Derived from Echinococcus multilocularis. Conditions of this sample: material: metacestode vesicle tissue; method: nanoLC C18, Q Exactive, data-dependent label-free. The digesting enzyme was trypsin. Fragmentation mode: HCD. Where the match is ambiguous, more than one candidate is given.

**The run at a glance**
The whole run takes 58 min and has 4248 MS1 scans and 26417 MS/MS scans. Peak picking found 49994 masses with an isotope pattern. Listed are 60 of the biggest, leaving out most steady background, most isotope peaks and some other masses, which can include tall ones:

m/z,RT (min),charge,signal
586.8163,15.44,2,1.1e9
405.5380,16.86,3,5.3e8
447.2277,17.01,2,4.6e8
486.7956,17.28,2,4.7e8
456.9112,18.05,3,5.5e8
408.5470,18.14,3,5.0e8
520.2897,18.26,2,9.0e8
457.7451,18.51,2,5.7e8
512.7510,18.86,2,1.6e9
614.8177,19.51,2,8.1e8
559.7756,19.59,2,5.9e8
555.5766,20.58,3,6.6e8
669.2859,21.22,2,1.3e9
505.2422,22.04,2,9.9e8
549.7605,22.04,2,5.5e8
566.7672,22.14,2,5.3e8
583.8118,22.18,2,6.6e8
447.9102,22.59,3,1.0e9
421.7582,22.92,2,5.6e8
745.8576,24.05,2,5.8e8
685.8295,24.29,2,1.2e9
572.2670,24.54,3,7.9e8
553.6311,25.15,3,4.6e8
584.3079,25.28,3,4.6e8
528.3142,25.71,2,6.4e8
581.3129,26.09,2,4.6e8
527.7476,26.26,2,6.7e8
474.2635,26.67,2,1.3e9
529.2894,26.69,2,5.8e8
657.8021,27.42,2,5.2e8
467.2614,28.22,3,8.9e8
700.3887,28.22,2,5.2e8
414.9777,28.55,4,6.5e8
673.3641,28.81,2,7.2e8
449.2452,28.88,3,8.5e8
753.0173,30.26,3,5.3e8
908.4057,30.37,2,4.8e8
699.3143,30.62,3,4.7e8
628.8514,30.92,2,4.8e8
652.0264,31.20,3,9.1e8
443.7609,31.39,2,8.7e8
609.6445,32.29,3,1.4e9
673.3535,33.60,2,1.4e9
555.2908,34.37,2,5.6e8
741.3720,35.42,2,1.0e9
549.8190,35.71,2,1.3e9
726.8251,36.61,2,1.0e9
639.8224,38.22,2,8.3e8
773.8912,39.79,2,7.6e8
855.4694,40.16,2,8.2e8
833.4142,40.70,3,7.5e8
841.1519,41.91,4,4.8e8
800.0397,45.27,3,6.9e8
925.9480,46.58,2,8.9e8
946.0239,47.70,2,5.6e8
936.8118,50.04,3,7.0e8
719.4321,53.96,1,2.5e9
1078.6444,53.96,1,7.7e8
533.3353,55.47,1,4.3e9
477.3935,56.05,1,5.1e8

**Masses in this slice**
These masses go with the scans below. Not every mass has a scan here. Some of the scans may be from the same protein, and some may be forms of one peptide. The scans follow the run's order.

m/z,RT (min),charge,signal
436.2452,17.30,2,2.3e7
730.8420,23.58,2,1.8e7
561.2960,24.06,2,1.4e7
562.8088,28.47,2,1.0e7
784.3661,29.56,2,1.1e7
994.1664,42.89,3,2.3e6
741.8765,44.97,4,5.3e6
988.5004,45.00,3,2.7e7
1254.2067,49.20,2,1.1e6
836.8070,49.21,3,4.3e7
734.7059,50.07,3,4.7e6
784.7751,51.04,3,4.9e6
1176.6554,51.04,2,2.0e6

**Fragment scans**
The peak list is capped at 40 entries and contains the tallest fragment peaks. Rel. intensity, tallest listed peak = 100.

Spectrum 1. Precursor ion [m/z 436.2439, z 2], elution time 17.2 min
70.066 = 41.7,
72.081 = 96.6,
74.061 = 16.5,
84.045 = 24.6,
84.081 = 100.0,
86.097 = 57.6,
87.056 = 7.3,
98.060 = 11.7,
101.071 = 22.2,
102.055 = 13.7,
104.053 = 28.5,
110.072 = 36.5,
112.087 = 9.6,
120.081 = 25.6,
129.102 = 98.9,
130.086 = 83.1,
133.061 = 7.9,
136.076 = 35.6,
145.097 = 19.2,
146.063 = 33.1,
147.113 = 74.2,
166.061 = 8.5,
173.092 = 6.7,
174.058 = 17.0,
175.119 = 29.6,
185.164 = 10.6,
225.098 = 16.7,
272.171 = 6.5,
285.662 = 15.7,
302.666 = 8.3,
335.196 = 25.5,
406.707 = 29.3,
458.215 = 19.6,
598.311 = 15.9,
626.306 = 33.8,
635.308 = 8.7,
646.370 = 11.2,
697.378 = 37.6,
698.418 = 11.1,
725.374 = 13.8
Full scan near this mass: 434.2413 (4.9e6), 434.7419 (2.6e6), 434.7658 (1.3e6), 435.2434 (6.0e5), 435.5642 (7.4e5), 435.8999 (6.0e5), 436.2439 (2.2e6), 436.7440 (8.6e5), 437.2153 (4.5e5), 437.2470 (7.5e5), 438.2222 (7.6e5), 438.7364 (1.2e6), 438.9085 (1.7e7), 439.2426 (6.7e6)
Peak identities: 147.113: y1+ +K, 174.058: b1+ +[+42.0106]-M, 458.215: b3+ +QR, 626.306: b5+ +PA, 725.374: b6+ +V, 129.102: y1-H2O+, 130.086: y1-NH3+, 146.063: a1+, 598.311: a5+, 697.378: a6+, 70.066: imm(P), 72.081: imm(V), 84.045: imm(Q-NH3), 84.081: imm(K-NH3), 101.071: imm(Q), 104.053: imm(M), 112.087: imm(R-NH3)
Possible peptides: {"[+42.0106]-MQRPAVK": "99%"}
Source protein: Aldehyde dehydrogenase mitochondrial (EmuJ_000389100, A0A068Y3K4)

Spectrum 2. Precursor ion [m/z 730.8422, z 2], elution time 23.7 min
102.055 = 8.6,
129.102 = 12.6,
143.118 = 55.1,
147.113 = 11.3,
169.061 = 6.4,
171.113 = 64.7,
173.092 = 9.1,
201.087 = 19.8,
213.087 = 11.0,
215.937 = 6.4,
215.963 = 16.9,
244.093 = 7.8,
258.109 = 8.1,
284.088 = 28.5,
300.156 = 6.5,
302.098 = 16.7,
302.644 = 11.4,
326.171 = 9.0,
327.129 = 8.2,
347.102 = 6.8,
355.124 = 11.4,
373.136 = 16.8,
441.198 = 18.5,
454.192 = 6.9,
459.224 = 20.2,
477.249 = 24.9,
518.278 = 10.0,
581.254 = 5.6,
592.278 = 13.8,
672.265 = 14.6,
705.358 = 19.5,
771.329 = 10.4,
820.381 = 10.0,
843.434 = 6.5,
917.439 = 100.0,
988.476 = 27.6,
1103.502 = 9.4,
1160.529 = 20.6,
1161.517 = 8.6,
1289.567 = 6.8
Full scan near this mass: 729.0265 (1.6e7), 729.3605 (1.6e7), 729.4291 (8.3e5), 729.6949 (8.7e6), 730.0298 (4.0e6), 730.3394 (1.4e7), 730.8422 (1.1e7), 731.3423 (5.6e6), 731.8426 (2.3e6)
Peak identities: 147.113: y1+ +K, 477.249: y4+ +C[+57.0215]AV, 592.278: y5+ +D, 705.358: y6+ +I, 820.381: y7+ +D, 917.439: y8+ +P, 459.224: y8++, 988.476: y9+ +A, 1103.502: y10+ +D, 1160.529: y11+ +G, 1289.567: y12+ +E, 171.113: b2+ +VA, 300.156: b3+ +E, 129.102: y1-H2O+, 454.192: b5-H2O+, 143.118: a2+, 173.092: internal AE-CO, 201.087: internal AE, 213.087: internal PD, 244.093: internal GDA, 258.109: internal AEG, 284.088: internal EGD-H2O, 302.098: internal EGD, 326.171: internal PDI, 347.102: internal DC[+57.0215]A, 373.136: internal AEGD, 441.198: internal PDID, 672.265: internal PDIDC[+57.0215]A, 102.055: imm(E)
Possible peptides: {"VAEGDAPDIDC[+57.0215]AVK at M+1": "99%"}
Source protein: Aldehyde dehydrogenase mitochondrial (EmuJ_000389100, A0A068Y3K4)

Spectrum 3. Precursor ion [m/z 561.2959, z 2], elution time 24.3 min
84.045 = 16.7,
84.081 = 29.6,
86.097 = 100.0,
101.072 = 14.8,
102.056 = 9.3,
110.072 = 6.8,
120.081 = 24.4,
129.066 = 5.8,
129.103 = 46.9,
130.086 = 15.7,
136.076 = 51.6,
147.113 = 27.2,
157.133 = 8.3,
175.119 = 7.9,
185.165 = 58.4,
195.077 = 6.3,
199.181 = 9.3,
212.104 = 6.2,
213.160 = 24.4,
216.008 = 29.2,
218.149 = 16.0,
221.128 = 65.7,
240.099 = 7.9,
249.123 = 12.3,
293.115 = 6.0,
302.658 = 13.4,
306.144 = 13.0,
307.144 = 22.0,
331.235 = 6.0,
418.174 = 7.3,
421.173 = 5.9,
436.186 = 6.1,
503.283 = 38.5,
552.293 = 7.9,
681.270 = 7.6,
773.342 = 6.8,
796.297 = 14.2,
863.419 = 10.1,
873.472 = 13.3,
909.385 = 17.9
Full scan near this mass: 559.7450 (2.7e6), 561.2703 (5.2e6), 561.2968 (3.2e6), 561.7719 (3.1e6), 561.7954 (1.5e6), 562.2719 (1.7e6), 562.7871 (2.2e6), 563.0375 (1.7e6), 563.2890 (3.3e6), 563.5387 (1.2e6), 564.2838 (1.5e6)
Peak identities: 147.113: y1+ +K, 218.149: y2+ +A, 503.283: y5+ +PST, 873.472: y9+, 249.123: b2+ +TF, 306.144: b3+ +G, 129.103: y1-H2O+, 130.086: y1-NH3+, 221.128: a2+, 552.293: precursor-H2O++, 84.081: imm(K-NH3), 120.081: imm(F)
Possible peptides: {"TFGVVDPSTAK": "99%"}
Source protein: Aldehyde dehydrogenase mitochondrial (EmuJ_000389100, A0A068Y3K4)
Probably co-isolated: VLLDNMEC[+57.0215]K [z=2] - 213.160: b2+, 307.144: y2+, 436.186: y3+, 681.270: y5+, 796.297: y6+, 909.385: y7+

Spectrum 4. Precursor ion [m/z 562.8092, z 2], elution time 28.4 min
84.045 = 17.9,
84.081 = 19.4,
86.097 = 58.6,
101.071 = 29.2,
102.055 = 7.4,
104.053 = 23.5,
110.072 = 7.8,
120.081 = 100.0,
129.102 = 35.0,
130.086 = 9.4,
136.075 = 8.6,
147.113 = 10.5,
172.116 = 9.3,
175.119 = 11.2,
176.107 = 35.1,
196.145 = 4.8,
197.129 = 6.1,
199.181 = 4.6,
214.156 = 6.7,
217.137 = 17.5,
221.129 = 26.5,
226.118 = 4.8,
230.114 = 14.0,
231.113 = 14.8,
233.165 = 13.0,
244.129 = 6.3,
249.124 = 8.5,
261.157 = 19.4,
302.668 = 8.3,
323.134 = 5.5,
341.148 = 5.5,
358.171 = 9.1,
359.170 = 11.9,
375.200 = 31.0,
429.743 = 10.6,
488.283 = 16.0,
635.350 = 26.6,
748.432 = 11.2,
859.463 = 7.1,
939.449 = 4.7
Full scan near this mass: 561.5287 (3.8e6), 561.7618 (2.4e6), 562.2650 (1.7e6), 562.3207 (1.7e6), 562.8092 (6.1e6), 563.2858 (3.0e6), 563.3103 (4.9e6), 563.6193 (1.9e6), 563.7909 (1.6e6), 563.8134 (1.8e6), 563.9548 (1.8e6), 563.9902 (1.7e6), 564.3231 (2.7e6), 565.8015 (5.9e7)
Peak identities: 147.113: y1+ +K, 261.157: y2+ +N, 375.200: y3+ +N, 488.283: y4+ +I, 635.350: y5+ +F, 748.432: y6+ +I, 249.124: b2+ +FT, 129.102: y1-H2O+, 130.086: y1-NH3+, 244.129: y2-NH3+, 358.171: y3-NH3+, 859.463: y7-NH3+, 231.113: b2-H2O+, 359.170: b3-H2O+, 221.129: a2+, 230.114: internal TQ, 84.045: imm(Q-NH3), 84.081: imm(K-NH3), 86.097: imm(L/I), 101.071: imm(Q), 120.081: imm(F)
Possible peptides: {"FTQIFINNK": "99%"}
Source protein: Aldehyde dehydrogenase mitochondrial (EmuJ_000389100, A0A068Y3K4)

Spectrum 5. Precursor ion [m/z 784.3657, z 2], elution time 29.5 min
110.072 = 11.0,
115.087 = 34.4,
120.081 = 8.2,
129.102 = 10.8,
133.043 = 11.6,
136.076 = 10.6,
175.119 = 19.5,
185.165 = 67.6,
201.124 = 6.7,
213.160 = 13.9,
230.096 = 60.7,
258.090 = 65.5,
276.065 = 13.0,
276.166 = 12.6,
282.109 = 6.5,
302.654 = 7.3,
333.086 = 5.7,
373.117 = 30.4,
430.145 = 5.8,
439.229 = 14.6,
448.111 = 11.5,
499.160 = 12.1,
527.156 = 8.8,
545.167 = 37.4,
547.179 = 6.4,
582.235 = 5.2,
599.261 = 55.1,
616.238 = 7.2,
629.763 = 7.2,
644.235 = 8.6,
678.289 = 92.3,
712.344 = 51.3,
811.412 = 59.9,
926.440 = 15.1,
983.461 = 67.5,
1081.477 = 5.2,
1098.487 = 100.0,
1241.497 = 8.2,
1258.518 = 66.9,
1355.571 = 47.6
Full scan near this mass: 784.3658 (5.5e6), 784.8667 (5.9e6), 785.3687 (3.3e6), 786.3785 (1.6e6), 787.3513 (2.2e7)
Peak identities: 175.119: y1+ +R, 276.166: y2+ +T, 439.229: y3+ +Y, 599.261: y4+ +C[+57.0215], 712.344: y5+ +I, 811.412: y6+ +V, 926.440: y7+ +D, 983.461: y8+ +G, 1098.487: y9+ +D, 1258.518: y10+ +C[+57.0215], 629.763: y10++, 1355.571: y11+ +P, 678.289: y11++, 213.160: b2+ +VI, 582.235: y4-NH3+, 1241.497: y10-NH3+, 185.165: a2+, 230.096: internal PC[+57.0215]-CO, 258.090: internal PC[+57.0215], 276.065: internal C[+57.0215]D, 333.086: internal C[+57.0215]DG, 373.117: internal PC[+57.0215]D, 448.111: internal C[+57.0215]DGD, 545.167: internal PC[+57.0215]DGD, 644.235: internal PC[+57.0215]DGDV, 133.043: imm(C(cam)), 136.076: imm(Y)
Possible peptides: {"VIPC[+57.0215]DGDVIC[+57.0215]YTR": "99%"}
Source protein: Aldehyde dehydrogenase mitochondrial (EmuJ_000389100, A0A068Y3K4)

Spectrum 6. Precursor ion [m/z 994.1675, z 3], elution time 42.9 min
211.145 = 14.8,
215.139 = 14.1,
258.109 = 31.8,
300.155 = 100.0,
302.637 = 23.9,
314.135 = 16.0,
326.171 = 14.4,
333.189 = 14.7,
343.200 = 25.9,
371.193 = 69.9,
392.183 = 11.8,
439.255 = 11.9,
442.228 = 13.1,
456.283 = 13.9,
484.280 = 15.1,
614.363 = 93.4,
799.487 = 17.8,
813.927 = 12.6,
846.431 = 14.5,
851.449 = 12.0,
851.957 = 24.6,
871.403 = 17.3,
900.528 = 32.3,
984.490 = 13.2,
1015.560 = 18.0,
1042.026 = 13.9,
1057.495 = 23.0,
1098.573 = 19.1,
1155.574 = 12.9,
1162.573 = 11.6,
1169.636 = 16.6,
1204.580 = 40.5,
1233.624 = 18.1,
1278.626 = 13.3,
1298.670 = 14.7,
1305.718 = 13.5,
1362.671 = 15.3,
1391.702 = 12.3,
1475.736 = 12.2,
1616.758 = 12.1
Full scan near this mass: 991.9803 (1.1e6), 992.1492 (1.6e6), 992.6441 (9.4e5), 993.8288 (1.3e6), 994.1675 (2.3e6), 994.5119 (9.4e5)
Peak identities: 333.189: y3+ +SAR, 614.363: y6+ +PLA, 799.487: y8+ +GK, 900.528: y9+ +T, 1015.560: y10+ +D, 1162.573: y11+ +M[+15.9949], 1233.624: y12+ +A, 1362.671: y13+ +E, 1475.736: y14+ +L, 300.155: b3+ +LAD, 371.193: b4+ +A, 484.280: b5+ +L, 1169.636: y12-CH4SO+, 1298.670: y13-CH4SO+, 343.200: a4+, 456.283: a5+, 211.145: internal PL, 258.109: internal ADA, 392.183: internal IDY, 442.228: internal QLEA
Possible peptides: {"LADALADNIDYLSQLEAM[+15.9949]DTGKPLASAR at M+2": "55%", "LADALADNIDYLSQ[+0.9840]LEAM[+15.9949]DTGKPLASAR at M+1": "30%"}
The 1 Da shift has two readings: isotope or deamidation.
Source protein: Aldehyde dehydrogenase mitochondrial (EmuJ_000389100, A0A068Y3K4)

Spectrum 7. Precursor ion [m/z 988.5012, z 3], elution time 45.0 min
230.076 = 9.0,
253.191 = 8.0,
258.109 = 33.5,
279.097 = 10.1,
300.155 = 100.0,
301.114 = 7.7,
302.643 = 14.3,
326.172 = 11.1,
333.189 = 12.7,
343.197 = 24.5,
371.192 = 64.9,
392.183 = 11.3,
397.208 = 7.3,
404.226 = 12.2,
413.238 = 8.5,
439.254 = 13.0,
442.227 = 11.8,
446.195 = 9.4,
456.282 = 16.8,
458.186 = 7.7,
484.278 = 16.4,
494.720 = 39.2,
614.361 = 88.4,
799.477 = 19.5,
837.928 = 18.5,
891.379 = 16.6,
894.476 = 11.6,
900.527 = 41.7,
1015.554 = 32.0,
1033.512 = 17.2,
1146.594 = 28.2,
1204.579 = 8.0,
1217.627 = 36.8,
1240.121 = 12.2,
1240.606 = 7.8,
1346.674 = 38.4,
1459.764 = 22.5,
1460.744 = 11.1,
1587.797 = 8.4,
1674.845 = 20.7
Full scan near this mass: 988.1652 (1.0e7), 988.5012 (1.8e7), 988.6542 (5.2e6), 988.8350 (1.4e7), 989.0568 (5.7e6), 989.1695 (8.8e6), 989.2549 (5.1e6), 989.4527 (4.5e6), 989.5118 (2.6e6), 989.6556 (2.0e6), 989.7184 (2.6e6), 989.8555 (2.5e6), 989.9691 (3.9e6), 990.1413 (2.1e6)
Peak identities: 333.189: y3+ +SAR, 404.226: y4+ +A, 614.361: y6+ +PL, 799.477: y8+ +GK, 900.527: y9+ +T, 1015.554: y10+ +D, 1146.594: y11+ +M, 1217.627: y12+ +A, 1346.674: y13+ +E, 1459.764: y14+ +L, 1674.845: y16+ +SQ, 837.928: y16++, 894.476: y17++ +L, 1033.512: y19++ +DY, 1240.121: y23++, 300.155: b3+ +LAD, 371.192: b4+ +A, 484.278: b5+ +L, 343.197: a4+, 456.282: a5+, 230.076: internal DN, 258.109: internal ADA, 279.097: internal DY, 301.114: internal ADN, 392.183: internal IDY, 442.227: internal QLEA, 458.186: internal DNID
Possible peptides: {"LADALADNIDYLSQLEAMDTGKPLASAR at M+1": "99%"}
Source protein: Aldehyde dehydrogenase mitochondrial (EmuJ_000389100, A0A068Y3K4)

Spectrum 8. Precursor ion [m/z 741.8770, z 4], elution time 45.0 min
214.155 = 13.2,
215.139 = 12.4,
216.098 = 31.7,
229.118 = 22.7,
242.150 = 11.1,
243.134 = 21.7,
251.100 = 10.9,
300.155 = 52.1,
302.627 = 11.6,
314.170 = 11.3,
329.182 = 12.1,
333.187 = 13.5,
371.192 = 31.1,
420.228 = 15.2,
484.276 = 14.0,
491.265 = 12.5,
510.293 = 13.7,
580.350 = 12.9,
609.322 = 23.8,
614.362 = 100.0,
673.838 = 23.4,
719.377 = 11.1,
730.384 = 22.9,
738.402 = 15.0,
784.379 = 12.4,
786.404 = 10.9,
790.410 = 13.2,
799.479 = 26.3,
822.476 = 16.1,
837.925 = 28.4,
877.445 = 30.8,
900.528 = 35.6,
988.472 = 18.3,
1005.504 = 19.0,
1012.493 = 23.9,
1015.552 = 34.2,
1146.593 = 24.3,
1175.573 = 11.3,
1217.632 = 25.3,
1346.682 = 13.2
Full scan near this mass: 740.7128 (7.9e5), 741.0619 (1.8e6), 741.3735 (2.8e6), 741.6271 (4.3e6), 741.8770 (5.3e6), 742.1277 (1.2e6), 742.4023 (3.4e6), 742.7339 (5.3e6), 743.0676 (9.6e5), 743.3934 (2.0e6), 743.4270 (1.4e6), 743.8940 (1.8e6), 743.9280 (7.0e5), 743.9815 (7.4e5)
Peak identities: 333.187: y3+ +SAR, 614.362: y6+ +PLA, 799.479: y8+ +GK, 900.528: y9+ +T, 1015.552: y10+ +D, 1146.593: y11+ +M, 1217.632: y12+ +A, 609.322: y12++, 1346.682: y13+ +E, 673.838: y13++, 730.384: y14++ +L, 837.925: y16++ +SQ, 300.155: b3+ +LAD, 371.192: b4+ +A, 484.276: b5+ +L, 784.379: b8+ +ADN, 1012.493: b10+ +ID, 1175.573: b11+ +Y, 214.155: internal QL-CO, 215.139: internal LE-CO, 216.098: internal SQ, 229.118: internal ID, 242.150: internal QL, 243.134: internal LE, 314.170: internal LEA, 329.182: internal LSQ
Possible peptides: {"LADALADNIDYLSQLEAMDTGKPLASAR at M+2": "99%"}
Source protein: Aldehyde dehydrogenase mitochondrial (EmuJ_000389100, A0A068Y3K4)

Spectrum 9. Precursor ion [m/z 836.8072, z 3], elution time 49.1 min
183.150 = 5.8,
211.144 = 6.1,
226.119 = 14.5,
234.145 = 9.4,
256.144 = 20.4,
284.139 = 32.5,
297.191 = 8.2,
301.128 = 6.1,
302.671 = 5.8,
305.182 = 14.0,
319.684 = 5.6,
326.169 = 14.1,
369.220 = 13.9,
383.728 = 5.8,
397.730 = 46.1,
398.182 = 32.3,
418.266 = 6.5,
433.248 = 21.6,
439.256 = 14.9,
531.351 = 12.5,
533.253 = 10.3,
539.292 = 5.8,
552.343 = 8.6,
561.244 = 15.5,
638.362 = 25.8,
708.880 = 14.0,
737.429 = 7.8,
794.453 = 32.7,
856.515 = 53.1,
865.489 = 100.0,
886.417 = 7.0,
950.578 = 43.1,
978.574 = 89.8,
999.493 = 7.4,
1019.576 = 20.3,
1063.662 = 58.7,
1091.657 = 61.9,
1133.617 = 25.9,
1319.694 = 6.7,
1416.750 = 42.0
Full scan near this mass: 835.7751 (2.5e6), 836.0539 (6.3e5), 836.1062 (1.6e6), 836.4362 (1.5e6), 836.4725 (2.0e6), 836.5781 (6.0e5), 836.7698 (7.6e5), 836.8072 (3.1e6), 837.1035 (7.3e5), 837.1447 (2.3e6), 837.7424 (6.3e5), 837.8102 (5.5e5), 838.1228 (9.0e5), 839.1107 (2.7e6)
Peak identities: 234.145: y2+ +SK, 305.182: y3+ +A, 418.266: y4+ +I, 531.351: y5+ +L, 856.515: y8+ +PLD, 1019.576: y9+ +Y, 1133.617: y10+ +N, 1319.694: y11+ +W, 1416.750: y12+ +P, 708.880: y12++, 539.292: b5+, 638.362: b6+ +V, 319.684: b6++, 737.429: b7+ +V, 369.220: b7++, 794.453: b8+ +G, 397.730: b8++, 865.489: b9+ +A, 433.248: b9++, 978.574: b10+ +I, 1091.657: b11+ +I, 950.578: a10+, 1063.662: a11+, 183.150: internal IP-CO, 211.144: internal IP, 256.144: internal PW-CO, 284.139: internal PW, 301.128: internal WN, 326.169: internal EPV, 398.182: internal PWN, 439.256: internal PLDL, 552.343: internal PLDLI, 561.244: internal PWNY
Possible peptides: {"REPVGVVGAIIPWNYPLDLIASK at M+1": "99%"}
Source protein: Aldehyde dehydrogenase mitochondrial (EmuJ_000389100, A0A068Y3K4)

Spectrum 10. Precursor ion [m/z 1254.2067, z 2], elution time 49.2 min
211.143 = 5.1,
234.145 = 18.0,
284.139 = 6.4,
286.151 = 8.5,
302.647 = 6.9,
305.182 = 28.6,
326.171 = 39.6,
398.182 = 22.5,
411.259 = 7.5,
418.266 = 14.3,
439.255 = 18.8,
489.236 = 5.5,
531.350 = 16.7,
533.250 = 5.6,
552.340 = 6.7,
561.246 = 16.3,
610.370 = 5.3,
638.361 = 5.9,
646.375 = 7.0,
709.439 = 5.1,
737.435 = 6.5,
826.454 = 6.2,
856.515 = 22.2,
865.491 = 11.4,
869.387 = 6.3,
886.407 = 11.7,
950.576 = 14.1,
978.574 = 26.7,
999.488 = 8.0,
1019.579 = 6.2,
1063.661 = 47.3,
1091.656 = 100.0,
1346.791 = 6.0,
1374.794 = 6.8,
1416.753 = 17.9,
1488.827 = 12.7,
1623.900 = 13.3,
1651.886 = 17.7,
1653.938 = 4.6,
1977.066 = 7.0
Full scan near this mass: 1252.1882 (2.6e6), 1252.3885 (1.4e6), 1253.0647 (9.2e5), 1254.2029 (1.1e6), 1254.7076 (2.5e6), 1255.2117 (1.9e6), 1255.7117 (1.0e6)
Peak identities: 234.145: y2+ +SK, 305.182: y3+ +A, 418.266: y4+ +I, 531.350: y5+ +L, 646.375: y6+ +D, 856.515: y8+ +PL, 1019.579: y9+ +Y, 1416.753: y12+ +PWN, 286.151: b2+ +RE, 638.361: b6+, 737.435: b7+ +V, 865.491: b9+ +GA, 978.574: b10+ +I, 1091.656: b11+ +I, 1374.794: b13+ +PW, 1488.827: b14+ +N, 1651.886: b15+ +Y, 826.454: b15++, 1977.066: b18+ +PLD, 610.370: a6+, 709.439: a7+, 950.576: a10+, 1063.661: a11+, 1346.791: a13+, 1623.900: a15+, 211.143: internal IP, 284.139: internal PW, 326.171: internal EPV, 398.182: internal PWN, 439.255: internal PLDL, 489.236: internal YPLD, 552.340: internal PLDLI, 561.246: internal PWNY
Possible peptides: {"REPVGVVGAIIPWNYPLDLIASK": "99%"}
Source protein: Aldehyde dehydrogenase mitochondrial (EmuJ_000389100, A0A068Y3K4)

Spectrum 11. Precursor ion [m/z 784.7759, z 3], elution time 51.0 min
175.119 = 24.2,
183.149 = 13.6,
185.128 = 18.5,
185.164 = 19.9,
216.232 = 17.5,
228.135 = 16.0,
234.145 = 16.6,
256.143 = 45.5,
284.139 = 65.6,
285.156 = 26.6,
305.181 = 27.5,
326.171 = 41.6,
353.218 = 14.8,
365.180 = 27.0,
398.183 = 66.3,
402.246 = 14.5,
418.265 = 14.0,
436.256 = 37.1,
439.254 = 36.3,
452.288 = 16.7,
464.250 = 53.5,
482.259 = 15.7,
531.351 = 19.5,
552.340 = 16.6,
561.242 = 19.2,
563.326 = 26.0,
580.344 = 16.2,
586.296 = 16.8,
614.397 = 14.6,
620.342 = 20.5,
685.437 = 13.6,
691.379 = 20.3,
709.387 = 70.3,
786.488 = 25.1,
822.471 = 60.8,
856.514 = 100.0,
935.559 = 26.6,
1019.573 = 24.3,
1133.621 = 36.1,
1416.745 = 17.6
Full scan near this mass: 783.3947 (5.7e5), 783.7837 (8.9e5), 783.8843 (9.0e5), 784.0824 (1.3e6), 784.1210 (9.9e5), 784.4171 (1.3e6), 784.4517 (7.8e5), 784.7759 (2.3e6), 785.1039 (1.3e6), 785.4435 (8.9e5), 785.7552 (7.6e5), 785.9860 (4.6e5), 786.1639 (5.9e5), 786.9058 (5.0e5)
Peak identities: 234.145: y2+ +SK, 305.181: y3+ +A, 418.265: y4+ +I, 531.351: y5+ +L, 856.514: y8+ +PLD, 1019.573: y9+ +Y, 1133.621: y10+ +N, 1416.745: y12+ +PW, 326.171: b3+ +EPV, 482.259: b5+ +GV, 709.387: b8+ +VGA, 822.471: b9+ +I, 935.559: b10+ +I, 365.180: b4-H2O+, 464.250: b5-H2O+, 620.342: b7-H2O+, 691.379: b8-H2O+, 185.128: internal AI, 228.135: internal VGA, 256.143: internal PW-CO, 284.139: internal PW, 353.218: internal PVGV, 398.183: internal PWN, 439.254: internal PLDL, 452.288: internal PVGVV, 552.340: internal PLDLI, 561.242: internal PWNY
Possible peptides: {"EPVGVVGAIIPWNYPLDLIASK at M+1": "99%"}
Source protein: Aldehyde dehydrogenase mitochondrial (EmuJ_000389100, A0A068Y3K4)

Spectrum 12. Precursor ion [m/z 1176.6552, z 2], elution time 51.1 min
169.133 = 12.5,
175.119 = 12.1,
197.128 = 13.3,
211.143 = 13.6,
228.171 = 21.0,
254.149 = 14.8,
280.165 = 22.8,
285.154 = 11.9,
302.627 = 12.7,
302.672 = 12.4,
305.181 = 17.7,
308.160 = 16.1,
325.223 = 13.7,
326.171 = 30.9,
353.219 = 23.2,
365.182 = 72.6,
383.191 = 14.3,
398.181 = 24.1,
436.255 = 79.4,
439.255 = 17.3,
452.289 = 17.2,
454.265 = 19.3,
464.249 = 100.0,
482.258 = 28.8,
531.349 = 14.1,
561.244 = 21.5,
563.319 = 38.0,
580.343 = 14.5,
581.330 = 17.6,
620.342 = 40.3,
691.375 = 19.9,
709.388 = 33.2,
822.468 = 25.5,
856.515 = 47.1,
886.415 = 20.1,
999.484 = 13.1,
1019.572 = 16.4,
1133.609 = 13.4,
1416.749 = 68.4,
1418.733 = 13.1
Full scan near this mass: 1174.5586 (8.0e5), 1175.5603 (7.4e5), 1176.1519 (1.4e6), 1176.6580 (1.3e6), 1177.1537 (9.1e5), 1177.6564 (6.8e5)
Peak identities: 305.181: y3+ +ASK, 531.349: y5+ +LI, 856.515: y8+ +PLD, 1019.572: y9+ +Y, 1133.609: y10+ +N, 1416.749: y12+ +PW, 326.171: b3+ +EPV, 383.191: b4+ +G, 482.258: b5+ +V, 581.330: b6+ +V, 709.388: b8+ +GA, 822.468: b9+ +I, 308.160: b3-H2O+, 365.182: b4-H2O+, 464.249: b5-H2O+, 563.319: b6-H2O+, 620.342: b7-H2O+, 691.375: b8-H2O+, 454.265: a5+, 169.133: internal PV-CO, 197.128: internal PV, 211.143: internal IP, 254.149: internal PVG, 353.219: internal PVGV, 398.181: internal PWN, 439.255: internal PLDL, 452.289: internal PVGVV, 561.244: internal PWNY
Possible peptides: {"EPVGVVGAIIPWNYPLDLIASK at M+1": "99%"}
Source protein: Aldehyde dehydrogenase mitochondrial (EmuJ_000389100, A0A068Y3K4)

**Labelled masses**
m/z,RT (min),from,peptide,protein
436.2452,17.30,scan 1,[+42.0106]-MQRPAVK,Aldehyde dehydrogenase mitochondrial (A0A068Y3K4)
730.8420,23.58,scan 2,VAEGDAPDIDC[+57.0215]AVK at M+1,Aldehyde dehydrogenase mitochondrial (A0A068Y3K4)
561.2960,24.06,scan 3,TFGVVDPSTAK,Aldehyde dehydrogenase mitochondrial (A0A068Y3K4)
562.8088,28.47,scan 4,FTQIFINNK,Aldehyde dehydrogenase mitochondrial (A0A068Y3K4)
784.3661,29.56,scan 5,VIPC[+57.0215]DGDVIC[+57.0215]YTR,Aldehyde dehydrogenase mitochondrial (A0A068Y3K4)
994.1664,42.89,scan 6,LADALADNIDYLSQLEAM[+15.9949]DTGKPLASAR at M+2 (uncertain),Aldehyde dehydrogenase mitochondrial (A0A068Y3K4)
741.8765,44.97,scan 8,LADALADNIDYLSQLEAMDTGKPLASAR at M+2,Aldehyde dehydrogenase mitochondrial (A0A068Y3K4)
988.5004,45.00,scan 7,LADALADNIDYLSQLEAMDTGKPLASAR at M+1,Aldehyde dehydrogenase mitochondrial (A0A068Y3K4)
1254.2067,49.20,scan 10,REPVGVVGAIIPWNYPLDLIASK,Aldehyde dehydrogenase mitochondrial (A0A068Y3K4)
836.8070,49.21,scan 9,REPVGVVGAIIPWNYPLDLIASK at M+1,Aldehyde dehydrogenase mitochondrial (A0A068Y3K4)
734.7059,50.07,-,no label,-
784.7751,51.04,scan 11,EPVGVVGAIIPWNYPLDLIASK at M+1,Aldehyde dehydrogenase mitochondrial (A0A068Y3K4)
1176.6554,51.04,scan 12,EPVGVVGAIIPWNYPLDLIASK at M+1,Aldehyde dehydrogenase mitochondrial (A0A068Y3K4)

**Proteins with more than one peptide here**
- Scans 1, 2, 3, 4, 5, 6, 7, 8, 9, 10, 11 and 12: 8 peptides of Aldehyde dehydrogenase mitochondrial (EmuJ_000389100, A0A068Y3K4). These scans cover residues 1-16, 25-35, 40-53, 80-107 and 131-166 of its 487 residues.